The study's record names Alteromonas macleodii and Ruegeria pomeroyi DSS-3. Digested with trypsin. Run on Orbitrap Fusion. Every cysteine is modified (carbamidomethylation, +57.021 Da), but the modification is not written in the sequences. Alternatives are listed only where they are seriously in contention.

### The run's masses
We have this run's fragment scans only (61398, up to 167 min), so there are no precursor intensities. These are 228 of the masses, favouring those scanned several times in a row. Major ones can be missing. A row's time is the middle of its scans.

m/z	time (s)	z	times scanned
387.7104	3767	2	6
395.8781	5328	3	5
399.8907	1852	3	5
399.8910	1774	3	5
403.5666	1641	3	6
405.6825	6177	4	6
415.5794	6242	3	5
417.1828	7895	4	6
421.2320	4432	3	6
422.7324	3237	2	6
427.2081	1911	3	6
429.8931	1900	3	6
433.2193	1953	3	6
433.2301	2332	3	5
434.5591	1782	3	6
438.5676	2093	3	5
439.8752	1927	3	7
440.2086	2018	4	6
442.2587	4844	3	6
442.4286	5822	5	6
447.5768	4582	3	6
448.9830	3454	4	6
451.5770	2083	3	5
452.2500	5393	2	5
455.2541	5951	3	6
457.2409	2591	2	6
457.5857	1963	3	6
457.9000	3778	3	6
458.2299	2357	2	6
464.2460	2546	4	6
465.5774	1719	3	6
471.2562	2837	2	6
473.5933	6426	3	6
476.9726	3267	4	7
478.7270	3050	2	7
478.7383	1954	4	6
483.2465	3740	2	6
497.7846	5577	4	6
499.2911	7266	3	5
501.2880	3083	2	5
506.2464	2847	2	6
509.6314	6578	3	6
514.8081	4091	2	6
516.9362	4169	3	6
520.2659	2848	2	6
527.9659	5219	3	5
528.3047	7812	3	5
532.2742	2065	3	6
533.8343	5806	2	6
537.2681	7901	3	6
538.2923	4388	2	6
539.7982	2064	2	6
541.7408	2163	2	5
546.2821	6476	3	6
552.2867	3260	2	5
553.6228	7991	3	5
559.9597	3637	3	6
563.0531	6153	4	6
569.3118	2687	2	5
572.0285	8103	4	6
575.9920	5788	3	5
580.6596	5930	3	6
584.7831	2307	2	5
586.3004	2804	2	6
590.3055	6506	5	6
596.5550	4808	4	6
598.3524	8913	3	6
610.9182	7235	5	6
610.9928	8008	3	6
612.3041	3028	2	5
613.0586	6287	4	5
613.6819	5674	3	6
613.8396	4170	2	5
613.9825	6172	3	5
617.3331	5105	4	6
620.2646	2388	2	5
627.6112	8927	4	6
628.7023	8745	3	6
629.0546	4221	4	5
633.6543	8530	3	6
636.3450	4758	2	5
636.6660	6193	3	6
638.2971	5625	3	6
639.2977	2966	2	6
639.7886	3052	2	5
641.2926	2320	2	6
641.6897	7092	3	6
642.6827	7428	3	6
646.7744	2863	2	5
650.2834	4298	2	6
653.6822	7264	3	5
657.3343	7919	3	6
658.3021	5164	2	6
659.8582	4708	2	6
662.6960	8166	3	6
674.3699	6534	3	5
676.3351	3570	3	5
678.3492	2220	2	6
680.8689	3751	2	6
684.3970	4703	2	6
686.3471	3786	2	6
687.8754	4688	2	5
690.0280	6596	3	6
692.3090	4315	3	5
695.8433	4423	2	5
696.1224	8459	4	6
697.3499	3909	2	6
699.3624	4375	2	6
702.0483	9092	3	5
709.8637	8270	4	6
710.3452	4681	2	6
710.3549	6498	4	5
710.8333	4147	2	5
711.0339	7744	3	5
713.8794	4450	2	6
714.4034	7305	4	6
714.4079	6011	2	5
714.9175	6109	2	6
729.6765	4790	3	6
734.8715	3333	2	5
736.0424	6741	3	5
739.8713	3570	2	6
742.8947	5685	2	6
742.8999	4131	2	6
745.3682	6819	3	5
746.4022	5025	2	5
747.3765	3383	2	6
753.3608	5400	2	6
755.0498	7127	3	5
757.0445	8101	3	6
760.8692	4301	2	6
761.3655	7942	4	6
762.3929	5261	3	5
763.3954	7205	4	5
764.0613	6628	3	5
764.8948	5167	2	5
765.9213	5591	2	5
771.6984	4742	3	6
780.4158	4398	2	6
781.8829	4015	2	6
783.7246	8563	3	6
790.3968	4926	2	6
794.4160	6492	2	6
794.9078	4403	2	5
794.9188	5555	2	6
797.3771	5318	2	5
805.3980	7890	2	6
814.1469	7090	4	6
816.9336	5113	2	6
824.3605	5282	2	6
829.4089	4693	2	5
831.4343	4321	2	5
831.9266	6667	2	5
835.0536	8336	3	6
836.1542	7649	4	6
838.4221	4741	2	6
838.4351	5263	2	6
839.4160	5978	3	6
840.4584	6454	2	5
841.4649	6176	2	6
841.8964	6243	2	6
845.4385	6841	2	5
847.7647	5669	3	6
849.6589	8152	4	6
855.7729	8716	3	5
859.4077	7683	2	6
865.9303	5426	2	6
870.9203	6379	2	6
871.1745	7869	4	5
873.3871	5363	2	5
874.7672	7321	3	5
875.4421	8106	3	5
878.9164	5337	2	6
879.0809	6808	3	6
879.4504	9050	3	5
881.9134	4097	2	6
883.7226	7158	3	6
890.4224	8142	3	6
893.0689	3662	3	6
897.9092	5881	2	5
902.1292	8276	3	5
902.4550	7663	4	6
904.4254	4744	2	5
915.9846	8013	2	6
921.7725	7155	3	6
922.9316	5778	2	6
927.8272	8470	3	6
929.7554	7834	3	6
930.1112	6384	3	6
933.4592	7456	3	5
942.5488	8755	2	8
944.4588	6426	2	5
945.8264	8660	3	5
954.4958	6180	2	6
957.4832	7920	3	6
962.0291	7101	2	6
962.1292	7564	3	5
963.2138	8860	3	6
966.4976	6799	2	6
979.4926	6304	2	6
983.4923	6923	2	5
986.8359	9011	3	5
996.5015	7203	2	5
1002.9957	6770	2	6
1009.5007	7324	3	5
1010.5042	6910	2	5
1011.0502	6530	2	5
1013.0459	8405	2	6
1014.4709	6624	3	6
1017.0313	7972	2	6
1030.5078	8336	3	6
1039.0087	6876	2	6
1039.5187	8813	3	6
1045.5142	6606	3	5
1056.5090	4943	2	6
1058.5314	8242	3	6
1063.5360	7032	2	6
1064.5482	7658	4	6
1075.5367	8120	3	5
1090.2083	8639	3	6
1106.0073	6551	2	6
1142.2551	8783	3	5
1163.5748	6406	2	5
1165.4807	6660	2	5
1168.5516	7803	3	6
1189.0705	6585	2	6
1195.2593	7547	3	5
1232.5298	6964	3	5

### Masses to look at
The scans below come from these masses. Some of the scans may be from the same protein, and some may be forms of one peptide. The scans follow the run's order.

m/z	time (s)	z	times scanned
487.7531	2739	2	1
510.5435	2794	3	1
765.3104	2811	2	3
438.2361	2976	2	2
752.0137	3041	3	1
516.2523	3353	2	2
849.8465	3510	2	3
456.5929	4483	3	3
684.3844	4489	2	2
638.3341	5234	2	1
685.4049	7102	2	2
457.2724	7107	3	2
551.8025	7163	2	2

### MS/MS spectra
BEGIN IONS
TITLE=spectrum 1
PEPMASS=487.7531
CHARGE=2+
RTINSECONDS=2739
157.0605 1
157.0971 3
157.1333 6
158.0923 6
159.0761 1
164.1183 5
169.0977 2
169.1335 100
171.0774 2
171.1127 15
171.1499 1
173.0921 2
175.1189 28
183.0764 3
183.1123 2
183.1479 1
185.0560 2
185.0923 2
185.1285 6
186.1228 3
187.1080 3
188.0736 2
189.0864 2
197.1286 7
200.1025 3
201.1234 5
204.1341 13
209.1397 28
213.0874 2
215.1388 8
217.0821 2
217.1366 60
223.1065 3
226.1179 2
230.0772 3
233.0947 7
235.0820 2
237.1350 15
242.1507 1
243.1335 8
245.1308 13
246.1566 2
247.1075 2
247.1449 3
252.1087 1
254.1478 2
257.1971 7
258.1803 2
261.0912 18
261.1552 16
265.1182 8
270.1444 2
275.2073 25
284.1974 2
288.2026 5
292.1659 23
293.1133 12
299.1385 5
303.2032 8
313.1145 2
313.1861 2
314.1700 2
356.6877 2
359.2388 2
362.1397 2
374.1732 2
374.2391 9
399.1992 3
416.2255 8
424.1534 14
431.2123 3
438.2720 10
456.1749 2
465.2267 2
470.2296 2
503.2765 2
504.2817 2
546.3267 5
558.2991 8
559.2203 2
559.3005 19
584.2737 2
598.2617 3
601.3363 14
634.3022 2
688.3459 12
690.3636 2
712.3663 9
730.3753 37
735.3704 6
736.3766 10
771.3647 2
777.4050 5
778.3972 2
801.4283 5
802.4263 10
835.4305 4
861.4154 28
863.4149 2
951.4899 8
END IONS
Sequence: LMEYYKK - secure, 99%
Peak identities: 217.1366 (a2), 245.1308 (b2), 257.1971 (y2-H2O), 258.1803 (y2-NH3), 275.2073 (y2), 356.6877 (y5-H2O++), 374.1732 (b3), 424.1534 (int. MEY), 431.2123 (y6++), 438.2720 (y3), 456.1749 (int. EYY), 584.2737 (int. EYYK), 601.3363 (y4), 712.3663 (y5-H2O), 730.3753 (y5), 861.4154 (y6)

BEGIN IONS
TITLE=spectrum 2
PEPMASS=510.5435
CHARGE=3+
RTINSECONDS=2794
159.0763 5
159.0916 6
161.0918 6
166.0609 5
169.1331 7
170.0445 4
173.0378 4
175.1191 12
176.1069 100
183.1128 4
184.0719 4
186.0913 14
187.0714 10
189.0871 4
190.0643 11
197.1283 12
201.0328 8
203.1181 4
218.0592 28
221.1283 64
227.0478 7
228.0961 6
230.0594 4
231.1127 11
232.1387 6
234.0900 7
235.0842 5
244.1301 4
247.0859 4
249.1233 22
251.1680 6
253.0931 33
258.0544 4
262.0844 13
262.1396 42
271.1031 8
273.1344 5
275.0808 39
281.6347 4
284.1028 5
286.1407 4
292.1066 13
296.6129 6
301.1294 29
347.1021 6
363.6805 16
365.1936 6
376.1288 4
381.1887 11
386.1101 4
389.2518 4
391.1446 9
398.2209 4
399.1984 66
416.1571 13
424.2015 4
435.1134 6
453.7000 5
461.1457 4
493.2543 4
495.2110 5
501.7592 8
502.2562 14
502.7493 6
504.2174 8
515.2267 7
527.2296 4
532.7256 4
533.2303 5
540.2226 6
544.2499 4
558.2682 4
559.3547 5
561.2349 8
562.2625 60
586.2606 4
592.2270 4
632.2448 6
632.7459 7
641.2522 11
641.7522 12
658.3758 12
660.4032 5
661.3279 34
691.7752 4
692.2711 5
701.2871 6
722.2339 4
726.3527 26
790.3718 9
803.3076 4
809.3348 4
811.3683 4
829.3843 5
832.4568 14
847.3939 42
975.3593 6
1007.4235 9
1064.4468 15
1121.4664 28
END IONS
Sequence: FTCGGCGEVYHDK - secure, 99%
Peak identities: 159.0763 (int. GE-CO), 187.0714 (int. GE), 190.0643 (int. CG-CO), 218.0592 (int. CG), 221.1283 (a2), 231.1127 (b2-H2O), 234.0900 (int. TC-CO), 244.1301 (y2-H2O), 249.1233 (b2), 253.0931 (int. HD), 262.0844 (int. TC), 262.1396 (y2), 273.1344 (int. YH-CO), 275.0808 (int. CGG), 281.6347 (y4++), 286.1407 (int. GEV), 301.1294 (int. YH), 347.1021 (int. CGE), 376.1288 (int. TCGG), 381.1887 (y3-H2O), 391.1446 (b3-H2O), 399.1984 (y3), 416.1571 (int. YHD), 424.2015 (y7++), 435.1134 (int. CGGC), 495.2110 (y8-H2O++), 504.2174 (y8++), 515.2267 (int. VYHD), 532.7256 (y9++), 533.2303 (y9++ M+1), 544.2499 (y4-H2O), 561.2349 (y10++), 562.2625 (y4), 632.2448 (y11-H2O++), 632.7459 (y11-H2O++ M+1), 641.2522 (y11++), 641.7522 (y11++ M+1), 661.3279 (y5), 691.7752 (y12++), 692.2711 (y12++ M+1), 722.2339 (b7-H2O), 790.3718 (y6), 829.3843 (y7-H2O), 847.3939 (y7), 1007.4235 (y8), 1064.4468 (y9), 1121.4664 (y10)
Likely co-fragmented peptide: STGDTGIITR [z=2] - 175.1191 (y1), 189.0871 (b2), 389.2518 (y3), 559.3547 (y5), 660.4032 (y6), 832.4568 (y8)

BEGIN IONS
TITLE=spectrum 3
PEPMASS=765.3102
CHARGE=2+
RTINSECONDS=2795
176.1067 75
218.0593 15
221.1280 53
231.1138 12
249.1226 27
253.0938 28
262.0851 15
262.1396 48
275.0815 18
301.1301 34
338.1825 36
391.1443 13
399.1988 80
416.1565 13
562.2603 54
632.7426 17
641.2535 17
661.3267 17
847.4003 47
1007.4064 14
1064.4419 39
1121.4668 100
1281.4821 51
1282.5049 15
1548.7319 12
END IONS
The same neutral mass as scan 2, at another charge and at about the same time. The peaks in common include that scan's y3, y4, y5, y7, y8, y9, y10 and y11++.
Sequence: FTCGGCGEVYHDK - secure, 99%
Peak identities: 218.0593 (int. CG), 221.1280 (a2), 231.1138 (b2-H2O), 249.1226 (b2), 253.0938 (int. HD), 262.0851 (int. TC), 262.1396 (y2), 275.0815 (int. CGG), 301.1301 (int. YH), 391.1443 (b3-H2O), 399.1988 (y3), 416.1565 (int. YHD), 562.2603 (y4), 632.7426 (y11-NH3++), 641.2535 (y11++), 661.3267 (y5), 847.4003 (y7), 1007.4064 (y8), 1064.4419 (y9), 1121.4668 (y10), 1281.4821 (y11)

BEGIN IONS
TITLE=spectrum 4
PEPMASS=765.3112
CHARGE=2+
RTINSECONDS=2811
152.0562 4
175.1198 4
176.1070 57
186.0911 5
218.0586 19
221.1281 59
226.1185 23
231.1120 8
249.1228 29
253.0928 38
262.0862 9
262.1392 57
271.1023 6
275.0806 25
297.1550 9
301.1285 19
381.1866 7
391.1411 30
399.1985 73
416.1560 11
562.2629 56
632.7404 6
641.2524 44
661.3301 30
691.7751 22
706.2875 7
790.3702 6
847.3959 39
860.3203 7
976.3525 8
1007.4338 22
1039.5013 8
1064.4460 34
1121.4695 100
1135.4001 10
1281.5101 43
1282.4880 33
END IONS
Same neutral mass as scan 2, at another charge and at about the same time. Recurring here: that scan's y5, y6, y7, y8, y9, y10, y11++ and y12++.
Sequence: FTCGGCGEVYHDK - secure, 99%
Peak identities: 218.0586 (int. CG), 221.1281 (a2), 231.1120 (b2-H2O), 249.1228 (b2), 253.0928 (int. HD), 262.0862 (int. TC), 262.1392 (y2), 275.0806 (int. CGG), 301.1285 (int. YH), 381.1866 (y3-H2O), 391.1411 (b3-H2O), 399.1985 (y3), 416.1560 (int. YHD), 562.2629 (y4), 632.7404 (y11-NH3++), 641.2524 (y11++), 661.3301 (y5), 691.7751 (y12++), 790.3702 (y6), 847.3959 (y7), 1007.4338 (y8), 1064.4460 (y9), 1121.4695 (y10), 1281.5101 (y11)

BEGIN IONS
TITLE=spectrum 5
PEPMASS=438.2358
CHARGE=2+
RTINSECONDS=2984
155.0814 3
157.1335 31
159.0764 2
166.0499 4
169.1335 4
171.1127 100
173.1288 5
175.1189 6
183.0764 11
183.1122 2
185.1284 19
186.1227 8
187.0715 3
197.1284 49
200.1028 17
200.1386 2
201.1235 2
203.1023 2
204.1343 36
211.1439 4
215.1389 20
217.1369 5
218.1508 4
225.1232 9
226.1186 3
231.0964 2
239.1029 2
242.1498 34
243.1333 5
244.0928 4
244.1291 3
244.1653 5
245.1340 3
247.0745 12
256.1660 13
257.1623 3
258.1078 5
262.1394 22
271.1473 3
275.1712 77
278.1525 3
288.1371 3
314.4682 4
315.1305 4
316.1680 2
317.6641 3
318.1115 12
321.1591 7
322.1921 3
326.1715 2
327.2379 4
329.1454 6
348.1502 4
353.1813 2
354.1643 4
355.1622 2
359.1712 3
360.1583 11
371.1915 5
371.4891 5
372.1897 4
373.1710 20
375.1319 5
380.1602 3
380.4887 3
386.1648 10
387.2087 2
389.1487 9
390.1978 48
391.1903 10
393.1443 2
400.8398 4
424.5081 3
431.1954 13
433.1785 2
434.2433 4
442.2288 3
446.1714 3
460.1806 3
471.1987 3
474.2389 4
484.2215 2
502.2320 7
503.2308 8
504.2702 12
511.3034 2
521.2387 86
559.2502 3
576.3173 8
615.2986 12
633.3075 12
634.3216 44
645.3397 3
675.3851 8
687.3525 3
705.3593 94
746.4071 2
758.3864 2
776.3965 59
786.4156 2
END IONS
Sequence: VAAIMDAGK - secure, 99%
Peak identities: 157.1335 (int. AI-CO), 159.0764 (int. DA-CO), 171.1127 (b2), 185.1284 (int. AI), 186.1227 (y2-H2O), 187.0715 (int. DA), 204.1343 (y2), 217.1369 (int. IM-CO), 242.1498 (b3), 244.0928 (int. DAG), 245.1340 (int. IM), 247.0745 (int. MD), 256.1660 (int. AAI), 257.1623 (y3-H2O), 275.1712 (y3), 316.1680 (int. AIM), 317.6641 (y6++), 318.1115 (int. MDA), 353.1813 (y7++), 360.1583 (int. IMD), 372.1897 (y4-H2O), 373.1710 (y4-NH3), 375.1319 (int. MDAG), 387.2087 (int. AAIM), 390.1978 (y4), 431.1954 (int. AIMD), 503.2308 (y5-H2O), 521.2387 (y5), 634.3216 (y6), 687.3525 (y7-H2O), 705.3593 (y7), 758.3864 (y8-H2O), 776.3965 (y8)

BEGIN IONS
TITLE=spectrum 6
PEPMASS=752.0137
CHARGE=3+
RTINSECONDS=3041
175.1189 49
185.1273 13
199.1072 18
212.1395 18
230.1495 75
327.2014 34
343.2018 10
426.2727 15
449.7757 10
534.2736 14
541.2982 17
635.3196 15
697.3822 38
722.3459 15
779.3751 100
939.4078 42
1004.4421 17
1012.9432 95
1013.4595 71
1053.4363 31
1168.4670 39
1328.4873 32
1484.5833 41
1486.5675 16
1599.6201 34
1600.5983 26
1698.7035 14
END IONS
Sequence: TKPTKVDGVCDNCGSTEMVR - secure, 99%
Peak identities: 175.1189 (y1), 199.1072 (int. PT), 212.1395 (b2-H2O), 230.1495 (b2), 327.2014 (b3), 426.2727 (int. PTKV), 534.2736 (y4), 541.2982 (int. PTKVD), 635.3196 (y5), 722.3459 (y6), 779.3751 (y7), 939.4078 (y8), 1004.4421 (y18-NH3++), 1012.9432 (y18++), 1053.4363 (y9), 1168.4670 (y10), 1328.4873 (y11), 1484.5833 (y13), 1599.6201 (y14), 1698.7035 (y15)

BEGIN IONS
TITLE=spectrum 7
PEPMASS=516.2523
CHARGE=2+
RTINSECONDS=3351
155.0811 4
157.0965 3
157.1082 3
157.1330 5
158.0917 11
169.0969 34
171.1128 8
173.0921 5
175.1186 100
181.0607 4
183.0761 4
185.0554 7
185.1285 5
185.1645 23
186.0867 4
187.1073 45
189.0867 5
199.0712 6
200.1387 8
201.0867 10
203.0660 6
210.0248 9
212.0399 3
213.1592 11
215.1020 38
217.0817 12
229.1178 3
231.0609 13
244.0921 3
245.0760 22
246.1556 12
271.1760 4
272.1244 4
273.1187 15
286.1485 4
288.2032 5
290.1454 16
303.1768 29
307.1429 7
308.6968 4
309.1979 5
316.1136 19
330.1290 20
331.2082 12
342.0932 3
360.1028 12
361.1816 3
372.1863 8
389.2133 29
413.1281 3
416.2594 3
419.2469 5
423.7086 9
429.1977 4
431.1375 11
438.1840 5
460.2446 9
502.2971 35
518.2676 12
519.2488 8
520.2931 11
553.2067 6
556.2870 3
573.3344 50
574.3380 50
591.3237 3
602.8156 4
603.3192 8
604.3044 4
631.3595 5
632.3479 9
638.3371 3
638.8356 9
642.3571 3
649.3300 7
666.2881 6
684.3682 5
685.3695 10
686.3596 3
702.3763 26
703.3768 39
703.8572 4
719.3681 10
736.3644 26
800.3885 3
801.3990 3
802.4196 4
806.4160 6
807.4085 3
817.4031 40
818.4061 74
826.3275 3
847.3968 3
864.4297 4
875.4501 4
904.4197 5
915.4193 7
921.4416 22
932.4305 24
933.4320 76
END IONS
Sequence: VDDEALVDR - secure, 99%
Peak identities: 157.1082 (y1-H2O), 158.0917 (y1-NH3), 175.1186 (y1), 187.1073 (a2), 215.1020 (b2), 273.1187 (y2-NH3), 290.1454 (y2), 316.1136 (int. DEA), 330.1290 (b3), 342.0932 (int. DDE-H2O), 360.1028 (int. DDE), 372.1863 (y3-NH3), 389.2133 (y3), 429.1977 (int. DEAL), 431.1375 (int. DDEA), 502.2971 (y4), 573.3344 (y5), 684.3682 (y6-H2O), 702.3763 (y6), 817.4031 (y7), 932.4305 (y8)

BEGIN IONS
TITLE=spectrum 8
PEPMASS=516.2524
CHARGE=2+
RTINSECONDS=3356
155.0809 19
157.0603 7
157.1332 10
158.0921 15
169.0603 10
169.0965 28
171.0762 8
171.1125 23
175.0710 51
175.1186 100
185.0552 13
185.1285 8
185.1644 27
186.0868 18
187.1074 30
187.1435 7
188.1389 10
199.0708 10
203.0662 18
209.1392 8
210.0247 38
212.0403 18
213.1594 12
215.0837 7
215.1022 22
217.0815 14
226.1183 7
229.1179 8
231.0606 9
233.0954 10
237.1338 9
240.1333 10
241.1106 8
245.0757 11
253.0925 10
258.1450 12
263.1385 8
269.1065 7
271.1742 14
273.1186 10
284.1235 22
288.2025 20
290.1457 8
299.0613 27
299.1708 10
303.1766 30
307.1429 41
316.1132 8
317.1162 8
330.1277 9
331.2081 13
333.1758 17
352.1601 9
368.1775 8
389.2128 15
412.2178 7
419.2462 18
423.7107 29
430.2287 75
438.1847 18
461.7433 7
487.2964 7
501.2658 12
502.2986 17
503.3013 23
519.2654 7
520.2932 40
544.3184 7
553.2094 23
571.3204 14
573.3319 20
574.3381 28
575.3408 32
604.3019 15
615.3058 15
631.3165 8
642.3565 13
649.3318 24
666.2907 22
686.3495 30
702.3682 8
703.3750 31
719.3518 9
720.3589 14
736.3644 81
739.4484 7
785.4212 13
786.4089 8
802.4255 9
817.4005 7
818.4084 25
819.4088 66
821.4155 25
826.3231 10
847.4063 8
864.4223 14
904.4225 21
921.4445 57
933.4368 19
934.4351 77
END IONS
The same precursor as scan 7 and at about the same time. Shared peaks include scan 7's b3, y1, y2, y3, y4, y5, y6 and y7.
Sequence: VDDEALVDR - probable, 90%
Peak identities: 158.0921 (y1-NH3), 175.1186 (y1), 187.1074 (a2), 215.1022 (b2), 273.1186 (y2-NH3), 290.1457 (y2), 330.1277 (b3), 389.2128 (y3), 502.2986 (y4), 573.3319 (y5), 702.3682 (y6), 817.4005 (y7)

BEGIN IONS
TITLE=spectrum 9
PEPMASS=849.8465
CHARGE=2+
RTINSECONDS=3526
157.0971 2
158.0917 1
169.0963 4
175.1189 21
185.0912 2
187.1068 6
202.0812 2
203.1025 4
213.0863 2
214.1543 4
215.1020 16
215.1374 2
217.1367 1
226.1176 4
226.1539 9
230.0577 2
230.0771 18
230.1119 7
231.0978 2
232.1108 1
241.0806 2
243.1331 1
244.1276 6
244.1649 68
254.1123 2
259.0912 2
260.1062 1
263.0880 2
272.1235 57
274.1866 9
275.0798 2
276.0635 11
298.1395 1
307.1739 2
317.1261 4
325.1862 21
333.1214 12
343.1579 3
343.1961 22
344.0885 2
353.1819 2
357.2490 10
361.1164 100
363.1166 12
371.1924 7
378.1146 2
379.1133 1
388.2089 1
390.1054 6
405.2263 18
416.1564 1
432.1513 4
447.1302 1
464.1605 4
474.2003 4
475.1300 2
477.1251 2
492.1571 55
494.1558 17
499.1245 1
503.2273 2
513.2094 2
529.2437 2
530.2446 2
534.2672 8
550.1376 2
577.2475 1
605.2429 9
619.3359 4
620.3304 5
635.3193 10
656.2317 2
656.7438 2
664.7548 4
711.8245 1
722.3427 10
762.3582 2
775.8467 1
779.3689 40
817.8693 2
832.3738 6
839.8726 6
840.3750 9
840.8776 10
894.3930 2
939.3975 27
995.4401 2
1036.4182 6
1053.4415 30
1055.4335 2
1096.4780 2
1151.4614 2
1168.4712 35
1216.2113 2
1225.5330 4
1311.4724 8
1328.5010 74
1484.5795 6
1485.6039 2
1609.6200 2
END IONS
Against scan 6, the neutral mass is about 555.34 Da lighter. The peaks in common include scan 6's y5, y6, y7, y8, y9, y10, y11 and y13.
Sequence: VDGVCDNCGSTEMVR - secure, 99%
Peak identities: 157.0971 (int. GV), 158.0917 (y1-NH3), 175.1189 (y1), 187.1068 (a2), 202.0812 (int. DN-CO), 203.1025 (int. TE-CO), 213.0863 (int. TE-H2O), 215.1020 (b2), 230.0771 (int. DN), 231.0978 (int. TE), 232.1108 (int. VC-CO), 244.1276 (a3), 254.1123 (b3-H2O), 260.1062 (int. VC), 272.1235 (b3), 274.1866 (y2), 275.0798 (int. NC), 276.0635 (int. CD), 317.1261 (int. GVC), 343.1961 (a4), 353.1819 (b4-H2O), 371.1924 (b4), 390.1054 (int. CDN), 405.2263 (y3), 432.1513 (int. DGVC), 447.1302 (int. DNCG), 513.2094 (b5-H2O), 534.2672 (y4), 550.1376 (int. CDNC), 635.3193 (y5), 656.2317 (y11-NH3++), 664.7548 (y11++), 722.3427 (y6), 779.3689 (y7), 939.3975 (y8), 1036.4182 (y9-NH3), 1053.4415 (y9), 1168.4712 (y10), 1311.4724 (y11-NH3), 1328.5010 (y11), 1484.5795 (y13)

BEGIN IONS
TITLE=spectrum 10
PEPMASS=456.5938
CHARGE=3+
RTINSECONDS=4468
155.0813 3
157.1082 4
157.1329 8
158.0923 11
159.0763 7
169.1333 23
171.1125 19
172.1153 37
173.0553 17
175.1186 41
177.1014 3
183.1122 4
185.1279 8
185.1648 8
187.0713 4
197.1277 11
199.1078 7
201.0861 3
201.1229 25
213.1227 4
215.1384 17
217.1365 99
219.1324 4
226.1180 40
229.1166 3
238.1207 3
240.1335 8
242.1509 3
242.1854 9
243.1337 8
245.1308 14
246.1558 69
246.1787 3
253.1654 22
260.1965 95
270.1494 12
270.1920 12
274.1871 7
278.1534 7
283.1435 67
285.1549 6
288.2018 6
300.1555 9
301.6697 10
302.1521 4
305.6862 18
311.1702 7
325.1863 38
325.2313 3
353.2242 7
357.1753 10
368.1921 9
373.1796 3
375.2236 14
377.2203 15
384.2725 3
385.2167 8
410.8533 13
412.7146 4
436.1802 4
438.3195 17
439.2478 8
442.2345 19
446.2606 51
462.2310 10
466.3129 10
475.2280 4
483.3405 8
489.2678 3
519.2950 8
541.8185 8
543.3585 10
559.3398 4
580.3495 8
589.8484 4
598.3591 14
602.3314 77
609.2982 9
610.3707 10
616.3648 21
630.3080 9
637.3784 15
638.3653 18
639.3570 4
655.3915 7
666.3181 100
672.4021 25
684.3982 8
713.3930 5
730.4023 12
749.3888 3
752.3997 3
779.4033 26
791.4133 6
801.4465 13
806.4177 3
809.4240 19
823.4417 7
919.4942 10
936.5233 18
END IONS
Sequence: GDLRPVNGLADIK - secure, 99%
Peak identities: 173.0553 (b2), 242.1509 (int. GLA), 242.1854 (y2-H2O), 260.1965 (y2), 270.1494 (b5++), 285.1549 (int. NGL), 300.1555 (int. LAD), 311.1702 (b6-NH3++), 357.1753 (int. GLAD), 368.1921 (b7-NH3++), 375.2236 (y3), 385.2167 (int. DLR), 442.2345 (b4), 446.2606 (y4), 466.3129 (int. LRPV), 541.8185 (y10++), 559.3398 (y5), 589.8484 (y11-NH3++), 598.3591 (y11++), 602.3314 (b12-H2O++), 616.3648 (y6), 638.3653 (b6), 730.4023 (y7), 752.3997 (b7), 791.4133 (b8-H2O), 809.4240 (b8)

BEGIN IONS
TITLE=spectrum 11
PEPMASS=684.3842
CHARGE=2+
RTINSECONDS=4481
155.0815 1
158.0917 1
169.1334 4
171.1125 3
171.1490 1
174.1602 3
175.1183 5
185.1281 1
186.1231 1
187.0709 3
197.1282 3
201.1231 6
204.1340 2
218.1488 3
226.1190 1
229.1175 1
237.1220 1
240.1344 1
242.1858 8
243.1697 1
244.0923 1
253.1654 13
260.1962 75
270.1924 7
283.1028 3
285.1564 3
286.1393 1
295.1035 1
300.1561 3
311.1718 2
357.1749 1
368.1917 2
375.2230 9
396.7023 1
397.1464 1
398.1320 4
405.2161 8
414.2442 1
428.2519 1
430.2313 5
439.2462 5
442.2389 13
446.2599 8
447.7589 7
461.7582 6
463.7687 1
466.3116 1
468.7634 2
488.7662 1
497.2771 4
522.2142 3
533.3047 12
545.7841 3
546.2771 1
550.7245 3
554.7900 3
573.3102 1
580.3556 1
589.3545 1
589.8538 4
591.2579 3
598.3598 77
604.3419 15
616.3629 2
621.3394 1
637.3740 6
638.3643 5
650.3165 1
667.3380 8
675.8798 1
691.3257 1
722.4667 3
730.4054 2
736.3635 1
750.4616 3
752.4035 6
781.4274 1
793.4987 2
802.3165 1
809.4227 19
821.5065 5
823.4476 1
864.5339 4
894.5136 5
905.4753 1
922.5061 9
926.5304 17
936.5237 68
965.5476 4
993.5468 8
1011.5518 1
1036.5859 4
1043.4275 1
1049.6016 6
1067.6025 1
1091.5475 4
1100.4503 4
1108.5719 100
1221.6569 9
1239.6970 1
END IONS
Same neutral mass as scan 10, at another charge and at about the same time. Recurring here: scan 10's b7, b8, y2, y3, y4, y6, y7 and y11++.
Sequence: GDLRPVNGLADIK - secure, 99%
Peak identities: 169.1334 (int. PV-CO), 171.1125 (int. GL), 185.1281 (int. LA), 187.0709 (int. AD), 197.1282 (int. PV), 201.1231 (int. DL-CO), 229.1175 (int. DL), 242.1858 (y2-H2O), 243.1697 (y2-NH3), 260.1962 (y2), 270.1924 (int. LR), 285.1564 (int. NGL), 286.1393 (b3), 300.1561 (int. LAD), 311.1718 (b6-NH3++), 357.1749 (int. GLAD), 368.1917 (b7-NH3++), 375.2230 (y3), 396.7023 (b8-NH3++), 405.2161 (b8++), 414.2442 (a4), 428.2519 (y4-H2O), 442.2389 (b4), 446.2599 (y4), 461.7582 (b9++), 463.7687 (y9++), 466.3116 (int. LRPV), 488.7662 (b10-NH3++), 497.2771 (b10++), 533.3047 (y10-NH3++), 545.7841 (b11-H2O++), 546.2771 (b11-NH3++), 554.7900 (b11++), 589.3545 (y11-H2O++), 598.3598 (y11++), 616.3629 (y6), 621.3394 (b6-NH3), 638.3643 (b6), 730.4054 (y7), 752.4035 (b7), 781.4274 (a8), 809.4227 (b8), 894.5136 (a9), 905.4753 (b9-NH3), 922.5061 (b9), 926.5304 (y9), 965.5476 (a10), 993.5468 (b10), 1091.5475 (b11-NH3), 1108.5719 (b11), 1221.6569 (b12)

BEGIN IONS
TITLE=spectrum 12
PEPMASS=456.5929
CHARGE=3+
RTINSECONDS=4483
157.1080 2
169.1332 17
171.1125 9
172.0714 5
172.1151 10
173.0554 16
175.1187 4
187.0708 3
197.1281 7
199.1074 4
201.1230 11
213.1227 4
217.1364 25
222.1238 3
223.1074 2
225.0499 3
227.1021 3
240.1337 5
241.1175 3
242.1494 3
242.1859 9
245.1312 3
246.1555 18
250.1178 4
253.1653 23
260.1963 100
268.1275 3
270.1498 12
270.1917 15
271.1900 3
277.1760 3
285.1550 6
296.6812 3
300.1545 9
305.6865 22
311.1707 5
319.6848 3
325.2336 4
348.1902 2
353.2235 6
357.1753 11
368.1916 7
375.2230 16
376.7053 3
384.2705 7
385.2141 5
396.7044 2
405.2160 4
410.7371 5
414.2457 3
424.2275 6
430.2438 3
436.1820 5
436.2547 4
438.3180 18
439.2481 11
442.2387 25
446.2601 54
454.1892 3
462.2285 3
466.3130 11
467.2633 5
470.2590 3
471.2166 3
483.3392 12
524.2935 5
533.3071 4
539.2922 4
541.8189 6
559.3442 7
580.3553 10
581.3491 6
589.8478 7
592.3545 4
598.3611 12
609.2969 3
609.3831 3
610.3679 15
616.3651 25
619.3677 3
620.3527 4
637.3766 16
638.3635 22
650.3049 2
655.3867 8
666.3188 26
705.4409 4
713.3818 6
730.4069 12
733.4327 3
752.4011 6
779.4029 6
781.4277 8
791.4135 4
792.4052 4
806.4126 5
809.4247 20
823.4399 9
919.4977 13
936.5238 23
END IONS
Same precursor as scan 10 and at about the same time. Shared peaks include that scan's y2, y3, y4, y5, y6, y7, y10++ and y11++.
Sequence: GDLRPVNGLADIK - secure, 99%
Peak identities: 169.1332 (int. PV-CO), 171.1125 (int. GL), 172.0714 (int. NG), 173.0554 (b2), 187.0708 (int. AD), 197.1281 (int. PV), 242.1494 (int. GLA), 242.1859 (y2-H2O), 260.1963 (y2), 268.1275 (b3-H2O), 270.1498 (b5++), 270.1917 (int. LR), 285.1550 (int. NGL), 300.1545 (int. LAD), 311.1707 (b6-NH3++), 319.6848 (b6++), 357.1753 (int. GLAD), 368.1916 (b7-NH3++), 375.2230 (y3), 376.7053 (b7++), 396.7044 (b8-NH3++), 405.2160 (b8++), 414.2457 (a4), 424.2275 (b4-H2O), 442.2387 (b4), 446.2601 (y4), 466.3130 (int. LRPV), 533.3071 (y10-NH3++), 539.2922 (b5), 541.8189 (y10++), 559.3442 (y5), 589.8478 (y11-NH3++), 598.3611 (y11++), 610.3679 (a6), 616.3651 (y6), 620.3527 (b6-H2O), 638.3635 (b6), 713.3818 (y7-NH3), 730.4069 (y7), 752.4011 (b7), 781.4277 (a8), 791.4135 (b8-H2O), 792.4052 (b8-NH3), 809.4247 (b8)

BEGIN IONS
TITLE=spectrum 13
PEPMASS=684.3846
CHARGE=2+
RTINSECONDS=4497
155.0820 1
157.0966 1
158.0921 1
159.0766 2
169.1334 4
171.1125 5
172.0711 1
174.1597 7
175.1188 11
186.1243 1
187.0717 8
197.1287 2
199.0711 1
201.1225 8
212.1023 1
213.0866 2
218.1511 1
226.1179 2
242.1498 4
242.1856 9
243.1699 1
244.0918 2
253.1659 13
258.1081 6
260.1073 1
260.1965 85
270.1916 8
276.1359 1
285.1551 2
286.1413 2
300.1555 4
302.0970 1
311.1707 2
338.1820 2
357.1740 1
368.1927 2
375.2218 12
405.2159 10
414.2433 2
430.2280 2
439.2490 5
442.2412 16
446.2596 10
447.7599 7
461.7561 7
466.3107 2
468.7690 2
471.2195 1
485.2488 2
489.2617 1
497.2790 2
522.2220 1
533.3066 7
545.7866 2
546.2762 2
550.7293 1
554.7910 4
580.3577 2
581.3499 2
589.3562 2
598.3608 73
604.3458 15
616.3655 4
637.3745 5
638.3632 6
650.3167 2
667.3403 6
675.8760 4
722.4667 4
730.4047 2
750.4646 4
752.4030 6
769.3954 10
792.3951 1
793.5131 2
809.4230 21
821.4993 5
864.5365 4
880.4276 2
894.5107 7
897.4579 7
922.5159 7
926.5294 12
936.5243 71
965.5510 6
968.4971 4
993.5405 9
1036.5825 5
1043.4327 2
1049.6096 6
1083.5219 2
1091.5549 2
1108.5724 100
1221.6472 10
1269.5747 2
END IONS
The same precursor as scan 11 and at about the same time. The peaks in common include scan 11's b12, y2, y3, y4, y6, y7, y9 and y11++.
Sequence: GDLRPVNGLADIK - secure, 99%
Peak identities: 159.0766 (int. AD-CO), 169.1334 (int. PV-CO), 171.1125 (int. GL), 172.0711 (int. NG), 187.0717 (int. AD), 197.1287 (int. PV), 242.1498 (int. GLA), 242.1856 (y2-H2O), 243.1699 (y2-NH3), 260.1965 (y2), 270.1916 (int. LR), 285.1551 (int. NGL), 286.1413 (b3), 300.1555 (int. LAD), 311.1707 (b6-NH3++), 357.1740 (int. GLAD), 368.1927 (b7-NH3++), 375.2218 (y3), 405.2159 (b8++), 414.2433 (a4), 442.2412 (b4), 446.2596 (y4), 461.7561 (b9++), 466.3107 (int. LRPV), 497.2790 (b10++), 533.3066 (y10-NH3++), 545.7866 (b11-H2O++), 546.2762 (b11-NH3++), 554.7910 (b11++), 589.3562 (y11-H2O++), 598.3608 (y11++), 616.3655 (y6), 638.3632 (b6), 675.8760 (precursor-NH3++), 730.4047 (y7), 752.4030 (b7), 792.3951 (b8-NH3), 809.4230 (b8), 894.5107 (a9), 922.5159 (b9), 926.5294 (y9), 965.5510 (a10), 993.5405 (b10), 1091.5549 (b11-NH3), 1108.5724 (b11), 1221.6472 (b12)
Likely co-fragmented peptide: VGEDAQGNIFYR [z=2] - 157.0966 (b2), 175.1188 (y1), 338.1820 (y2), 485.2488 (y3), 769.3954 (y6), 897.4579 (y7), 968.4971 (y8), 1083.5219 (y9)

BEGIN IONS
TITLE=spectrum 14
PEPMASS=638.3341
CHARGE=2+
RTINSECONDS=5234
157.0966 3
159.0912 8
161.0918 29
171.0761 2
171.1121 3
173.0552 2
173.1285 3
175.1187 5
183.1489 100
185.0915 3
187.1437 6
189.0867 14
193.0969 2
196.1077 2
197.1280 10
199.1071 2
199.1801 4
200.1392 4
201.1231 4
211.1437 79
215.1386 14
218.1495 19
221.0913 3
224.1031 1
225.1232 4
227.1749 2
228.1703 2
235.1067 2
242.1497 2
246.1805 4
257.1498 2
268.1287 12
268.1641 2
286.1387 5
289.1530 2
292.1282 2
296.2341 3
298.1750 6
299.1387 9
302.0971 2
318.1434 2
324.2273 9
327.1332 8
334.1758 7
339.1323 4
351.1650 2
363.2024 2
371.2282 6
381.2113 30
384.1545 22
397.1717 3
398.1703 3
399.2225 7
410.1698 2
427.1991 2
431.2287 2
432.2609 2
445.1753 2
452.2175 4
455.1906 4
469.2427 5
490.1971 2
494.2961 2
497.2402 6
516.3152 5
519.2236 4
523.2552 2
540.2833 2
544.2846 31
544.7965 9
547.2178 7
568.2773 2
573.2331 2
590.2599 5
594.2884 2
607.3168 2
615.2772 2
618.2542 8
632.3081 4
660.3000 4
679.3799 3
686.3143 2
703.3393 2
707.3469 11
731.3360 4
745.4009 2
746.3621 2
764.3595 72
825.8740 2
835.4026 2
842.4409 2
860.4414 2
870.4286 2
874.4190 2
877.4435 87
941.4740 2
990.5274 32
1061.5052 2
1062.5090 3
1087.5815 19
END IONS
Sequence: TSPLIGYYYAK - secure, 99%
Peak identities: 157.0966 (int. SP-CO), 161.0918 (a2), 171.0761 (b2-H2O), 171.1121 (int. IG), 183.1489 (int. PL-CO), 185.0915 (int. SP), 189.0867 (b2), 193.0969 (int. GY-CO), 199.1801 (int. LI-CO), 200.1392 (y2-H2O), 201.1231 (y2-NH3), 211.1437 (int. PL), 218.1495 (y2), 221.0913 (int. GY), 227.1749 (int. LI), 235.1067 (int. YA), 268.1287 (b3-H2O), 286.1387 (b3), 298.1750 (int. SPL), 299.1387 (int. YY-CO), 324.2273 (int. PLI), 327.1332 (int. YY), 334.1758 (int. IGY), 363.2024 (y3-H2O), 371.2282 (a4), 381.2113 (y3), 384.1545 (int. GYY), 398.1703 (int. YYA), 399.2225 (b4), 490.1971 (int. YYY), 494.2961 (b5-H2O), 497.2402 (int. IGYY), 547.2178 (int. GYYY), 764.3595 (y6), 877.4435 (y7), 990.5274 (y8), 1087.5815 (y9)

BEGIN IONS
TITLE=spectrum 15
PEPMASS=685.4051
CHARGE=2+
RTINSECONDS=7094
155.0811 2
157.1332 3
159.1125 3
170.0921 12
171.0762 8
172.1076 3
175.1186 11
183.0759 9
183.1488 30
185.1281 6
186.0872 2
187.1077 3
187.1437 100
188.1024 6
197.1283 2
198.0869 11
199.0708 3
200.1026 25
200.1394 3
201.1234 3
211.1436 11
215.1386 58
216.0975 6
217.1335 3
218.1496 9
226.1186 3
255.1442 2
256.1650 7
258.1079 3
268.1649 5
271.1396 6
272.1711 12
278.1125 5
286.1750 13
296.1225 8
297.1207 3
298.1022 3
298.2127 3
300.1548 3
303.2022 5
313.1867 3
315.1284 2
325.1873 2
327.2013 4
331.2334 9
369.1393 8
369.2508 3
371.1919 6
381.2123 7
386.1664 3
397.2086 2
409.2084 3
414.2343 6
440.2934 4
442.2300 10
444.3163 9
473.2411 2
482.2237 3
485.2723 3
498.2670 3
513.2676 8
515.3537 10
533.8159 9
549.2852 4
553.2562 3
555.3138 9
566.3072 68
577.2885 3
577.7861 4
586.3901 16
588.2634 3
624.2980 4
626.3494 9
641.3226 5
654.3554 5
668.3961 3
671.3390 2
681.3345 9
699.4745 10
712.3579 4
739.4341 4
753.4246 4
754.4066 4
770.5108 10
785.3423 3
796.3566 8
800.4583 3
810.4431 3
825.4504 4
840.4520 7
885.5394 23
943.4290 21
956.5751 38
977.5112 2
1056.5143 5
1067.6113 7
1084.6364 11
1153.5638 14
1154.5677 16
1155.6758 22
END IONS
Sequence: TLAQADALAALLAK - secure, 99%
Peak identities: 157.1332 (int. LA-CO), 172.1076 (int. AQ-CO), 185.1281 (int. LA), 187.1437 (a2), 197.1283 (b2-H2O), 200.1026 (int. AQ), 200.1394 (y2-H2O), 201.1234 (y2-NH3), 215.1386 (b2), 218.1496 (y2), 256.1650 (int. ALA), 258.1079 (int. ADA), 268.1649 (b3-H2O), 271.1396 (int. AQA), 286.1750 (b3), 298.2127 (int. ALL), 300.1548 (int. DAL), 313.1867 (int. LAQ), 315.1284 (int. QAD), 327.2013 (int. ALAA), 331.2334 (y3), 369.2508 (int. LAAL), 371.1919 (int. ADAL), 386.1664 (int. AQAD), 397.2086 (b4-NH3), 414.2343 (b4), 444.3163 (y4), 485.2723 (b5), 515.3537 (y5), 533.8159 (y11-H2O++), 586.3901 (y6), 671.3390 (b7), 699.4745 (y7), 770.5108 (y8), 885.5394 (y9), 956.5751 (y10), 1067.6113 (y11-NH3), 1084.6364 (y11), 1155.6758 (y12)
Likely co-fragmented peptide: QSPIFDDPFFR [z=2] - 175.1186 (y1), 216.0975 (b2), 566.3072 (y4), 681.3345 (y5), 796.3566 (y6), 943.4290 (y7), 1056.5143 (y8), 1153.5638 (y9)

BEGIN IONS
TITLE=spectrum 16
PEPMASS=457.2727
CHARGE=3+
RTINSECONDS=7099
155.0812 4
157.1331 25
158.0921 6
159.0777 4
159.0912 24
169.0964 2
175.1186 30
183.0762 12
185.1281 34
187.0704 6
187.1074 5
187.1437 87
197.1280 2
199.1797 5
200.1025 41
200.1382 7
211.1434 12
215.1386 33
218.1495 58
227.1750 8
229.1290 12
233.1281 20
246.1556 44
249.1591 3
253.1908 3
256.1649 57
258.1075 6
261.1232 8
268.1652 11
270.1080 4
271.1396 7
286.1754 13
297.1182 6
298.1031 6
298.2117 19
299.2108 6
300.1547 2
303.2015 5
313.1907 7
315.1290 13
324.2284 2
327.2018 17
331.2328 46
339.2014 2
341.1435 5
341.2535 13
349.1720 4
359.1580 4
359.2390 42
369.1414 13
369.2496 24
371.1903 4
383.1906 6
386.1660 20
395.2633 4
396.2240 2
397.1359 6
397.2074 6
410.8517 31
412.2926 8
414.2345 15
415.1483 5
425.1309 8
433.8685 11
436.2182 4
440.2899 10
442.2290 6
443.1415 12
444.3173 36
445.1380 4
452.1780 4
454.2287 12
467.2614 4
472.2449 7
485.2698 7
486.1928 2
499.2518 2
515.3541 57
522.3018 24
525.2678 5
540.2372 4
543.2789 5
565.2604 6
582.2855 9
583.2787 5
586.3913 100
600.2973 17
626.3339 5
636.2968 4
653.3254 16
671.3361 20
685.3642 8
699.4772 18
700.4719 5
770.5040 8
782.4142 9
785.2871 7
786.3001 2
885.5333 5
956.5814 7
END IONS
Same neutral mass as scan 15, at another charge and at about the same time. Shared peaks include that scan's y3, y4, y5, y6, y7, y8, y9 and y10.
Sequence: TLAQADALAALLAK - secure, 99%
Peak identities: 157.1331 (int. LA-CO), 159.0777 (int. AD-CO), 185.1281 (int. LA), 187.0704 (int. AD), 187.1437 (a2), 197.1280 (b2-H2O), 199.1797 (int. LL-CO), 200.1025 (int. AQ), 200.1382 (y2-H2O), 215.1386 (b2), 218.1495 (y2), 227.1750 (int. LL), 256.1649 (int. ALA), 258.1075 (int. ADA), 268.1652 (b3-H2O), 271.1396 (int. AQA), 286.1754 (b3), 298.2117 (int. ALL), 300.1547 (int. DAL), 315.1290 (int. QAD), 327.2018 (int. ALAA), 331.2328 (y3), 369.2496 (int. LAAL), 371.1903 (int. ADAL), 386.1660 (int. AQAD), 396.2240 (b4-H2O), 397.2074 (b4-NH3), 414.2345 (b4), 444.3173 (y4), 467.2614 (b5-H2O), 485.2698 (b5), 515.3541 (y5), 582.2855 (b6-H2O), 586.3913 (y6), 600.2973 (b6), 653.3254 (b7-H2O), 671.3361 (b7), 699.4772 (y7), 770.5040 (y8), 885.5333 (y9), 956.5814 (y10)

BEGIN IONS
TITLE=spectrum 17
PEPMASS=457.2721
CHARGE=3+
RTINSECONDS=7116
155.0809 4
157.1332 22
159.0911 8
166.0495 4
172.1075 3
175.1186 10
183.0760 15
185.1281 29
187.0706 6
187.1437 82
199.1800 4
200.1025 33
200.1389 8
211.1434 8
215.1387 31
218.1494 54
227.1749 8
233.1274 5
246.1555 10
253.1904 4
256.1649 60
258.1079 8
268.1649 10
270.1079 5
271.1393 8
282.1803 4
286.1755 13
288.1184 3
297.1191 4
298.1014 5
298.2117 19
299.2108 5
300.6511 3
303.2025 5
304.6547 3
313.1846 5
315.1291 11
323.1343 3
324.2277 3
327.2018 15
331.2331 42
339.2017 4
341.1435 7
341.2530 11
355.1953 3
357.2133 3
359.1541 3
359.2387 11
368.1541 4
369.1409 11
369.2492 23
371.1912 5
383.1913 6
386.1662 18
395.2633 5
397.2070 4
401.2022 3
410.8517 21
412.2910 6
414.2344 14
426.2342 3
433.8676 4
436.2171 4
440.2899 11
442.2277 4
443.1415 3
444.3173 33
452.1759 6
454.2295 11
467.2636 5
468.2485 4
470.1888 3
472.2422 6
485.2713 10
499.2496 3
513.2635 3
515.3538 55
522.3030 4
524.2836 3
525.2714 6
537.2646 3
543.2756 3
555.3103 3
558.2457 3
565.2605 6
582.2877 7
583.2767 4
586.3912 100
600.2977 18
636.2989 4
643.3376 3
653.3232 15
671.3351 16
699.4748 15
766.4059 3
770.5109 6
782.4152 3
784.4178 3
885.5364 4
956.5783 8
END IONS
The same neutral mass as scan 15, in a different charge state and at about the same time. Recurring here: scan 15's y3, y4, y5, y6, y7, y8, y9 and y10.
Sequence: TLAQADALAALLAK - secure, 99%
Peak identities: 157.1332 (int. LA-CO), 172.1075 (int. AQ-CO), 185.1281 (int. LA), 187.0706 (int. AD), 187.1437 (a2), 199.1800 (int. LL-CO), 200.1025 (int. AQ), 200.1389 (y2-H2O), 215.1387 (b2), 218.1494 (y2), 227.1749 (int. LL), 256.1649 (int. ALA), 258.1079 (int. ADA), 268.1649 (b3-H2O), 271.1393 (int. AQA), 286.1755 (b3), 298.2117 (int. ALL), 313.1846 (int. LAQ), 315.1291 (int. QAD), 327.2018 (int. ALAA), 331.2331 (y3), 369.2492 (int. LAAL), 371.1912 (int. ADAL), 386.1662 (int. AQAD), 397.2070 (b4-NH3), 414.2344 (b4), 444.3173 (y4), 467.2636 (b5-H2O), 468.2485 (b5-NH3), 485.2713 (b5), 515.3538 (y5), 582.2877 (b6-H2O), 583.2767 (b6-NH3), 586.3912 (y6), 600.2977 (b6), 643.3376 (a7), 653.3232 (b7-H2O), 671.3351 (b7), 699.4748 (y7), 766.4059 (b8-H2O), 770.5109 (y8), 784.4178 (b8), 885.5364 (y9), 956.5783 (y10)

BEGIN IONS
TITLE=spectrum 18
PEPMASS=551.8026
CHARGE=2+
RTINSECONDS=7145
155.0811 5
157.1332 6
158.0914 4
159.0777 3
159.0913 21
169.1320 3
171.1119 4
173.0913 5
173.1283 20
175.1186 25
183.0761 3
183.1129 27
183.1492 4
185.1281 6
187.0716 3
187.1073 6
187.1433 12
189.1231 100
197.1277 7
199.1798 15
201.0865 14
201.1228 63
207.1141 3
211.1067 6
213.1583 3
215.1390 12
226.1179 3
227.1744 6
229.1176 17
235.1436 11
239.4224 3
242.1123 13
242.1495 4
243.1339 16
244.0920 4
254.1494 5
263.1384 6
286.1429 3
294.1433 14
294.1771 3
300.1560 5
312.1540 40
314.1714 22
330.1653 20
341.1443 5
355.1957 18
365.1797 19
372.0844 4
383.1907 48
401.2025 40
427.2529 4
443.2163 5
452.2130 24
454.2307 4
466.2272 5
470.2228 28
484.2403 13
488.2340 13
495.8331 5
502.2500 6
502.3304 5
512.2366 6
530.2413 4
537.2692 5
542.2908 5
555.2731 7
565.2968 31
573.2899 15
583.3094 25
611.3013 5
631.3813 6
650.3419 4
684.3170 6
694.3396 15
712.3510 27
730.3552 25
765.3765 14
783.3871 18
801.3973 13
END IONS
Sequence: EVTASIEAILG - secure, 99%
Peak identities: 155.0811 (int. TA-H2O), 157.1332 (int. AI-CO), 159.0777 (int. AS), 171.1119 (y2-H2O), 173.0913 (int. TA), 183.0761 (int. EA-H2O), 185.1281 (int. AI), 189.1231 (y2), 199.1798 (int. IL-CO), 201.0865 (int. EA), 201.1228 (a2), 211.1067 (b2-H2O), 215.1390 (int. IE-CO), 227.1744 (int. IL), 229.1176 (b2), 243.1339 (int. IE), 312.1540 (b3-H2O), 314.1714 (int. IEA), 330.1653 (b3), 383.1907 (b4-H2O), 401.2025 (b4), 427.2529 (int. IEAI), 470.2228 (b5-H2O), 488.2340 (b5), 583.3094 (b6-H2O), 712.3510 (b7-H2O), 730.3552 (b7), 783.3871 (b8-H2O), 801.3973 (b8)

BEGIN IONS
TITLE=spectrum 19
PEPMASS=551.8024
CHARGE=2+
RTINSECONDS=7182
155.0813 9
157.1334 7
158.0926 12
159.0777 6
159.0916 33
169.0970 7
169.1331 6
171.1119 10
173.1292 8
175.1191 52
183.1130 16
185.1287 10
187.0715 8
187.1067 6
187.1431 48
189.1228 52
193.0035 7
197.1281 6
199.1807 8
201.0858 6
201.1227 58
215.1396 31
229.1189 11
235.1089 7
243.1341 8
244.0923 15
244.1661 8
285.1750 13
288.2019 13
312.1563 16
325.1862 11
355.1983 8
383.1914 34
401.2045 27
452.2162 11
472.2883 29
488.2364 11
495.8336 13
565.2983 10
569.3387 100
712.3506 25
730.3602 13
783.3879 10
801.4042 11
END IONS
The same precursor as scan 18. Shared peaks include scan 18's b2, b4, b5, b7, b8 and y2.
Sequence: EVTASIEAILG - secure, 99%
Peak identities: 171.1119 (y2-H2O), 189.1228 (y2), 201.1227 (a2), 229.1189 (b2), 312.1563 (b3-H2O), 383.1914 (b4-H2O), 401.2045 (b4), 488.2364 (b5), 712.3506 (b7-H2O), 730.3602 (b7), 783.3879 (b8-H2O), 801.4042 (b8)

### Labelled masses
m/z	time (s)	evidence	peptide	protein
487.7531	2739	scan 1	LMEYYKK	adk-1
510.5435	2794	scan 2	FTCGGCGEVYHDK	adk-1
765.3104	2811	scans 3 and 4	FTCGGCGEVYHDK	adk-1
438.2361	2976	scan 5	VAAIMDAGK	adk-1
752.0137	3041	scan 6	TKPTKVDGVCDNCGSTEMVR	adk-1
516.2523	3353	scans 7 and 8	VDDEALVDR	adk-1
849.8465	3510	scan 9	VDGVCDNCGSTEMVR	adk-1
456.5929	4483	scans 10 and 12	GDLRPVNGLADIK	adk-1
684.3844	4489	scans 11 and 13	GDLRPVNGLADIK	adk-1
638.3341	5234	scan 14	TSPLIGYYYAK	adk-1
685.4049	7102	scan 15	TLAQADALAALLAK	adk-1
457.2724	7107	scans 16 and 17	TLAQADALAALLAK	adk-1
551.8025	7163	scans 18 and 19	EVTASIEAILG	adk-1

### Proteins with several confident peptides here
- Scans 1, 2, 3, 4, 5, 6, 7, 8, 9, 10, 11, 12, 13, 14, 15, 16, 17, 18 and 19: 10 peptides of Adenylate kinase (adk-1, Q5LW36). These scans cover residues 49-57, 88-101, 114-122, 127-159 and 172-213 of its 213 residues.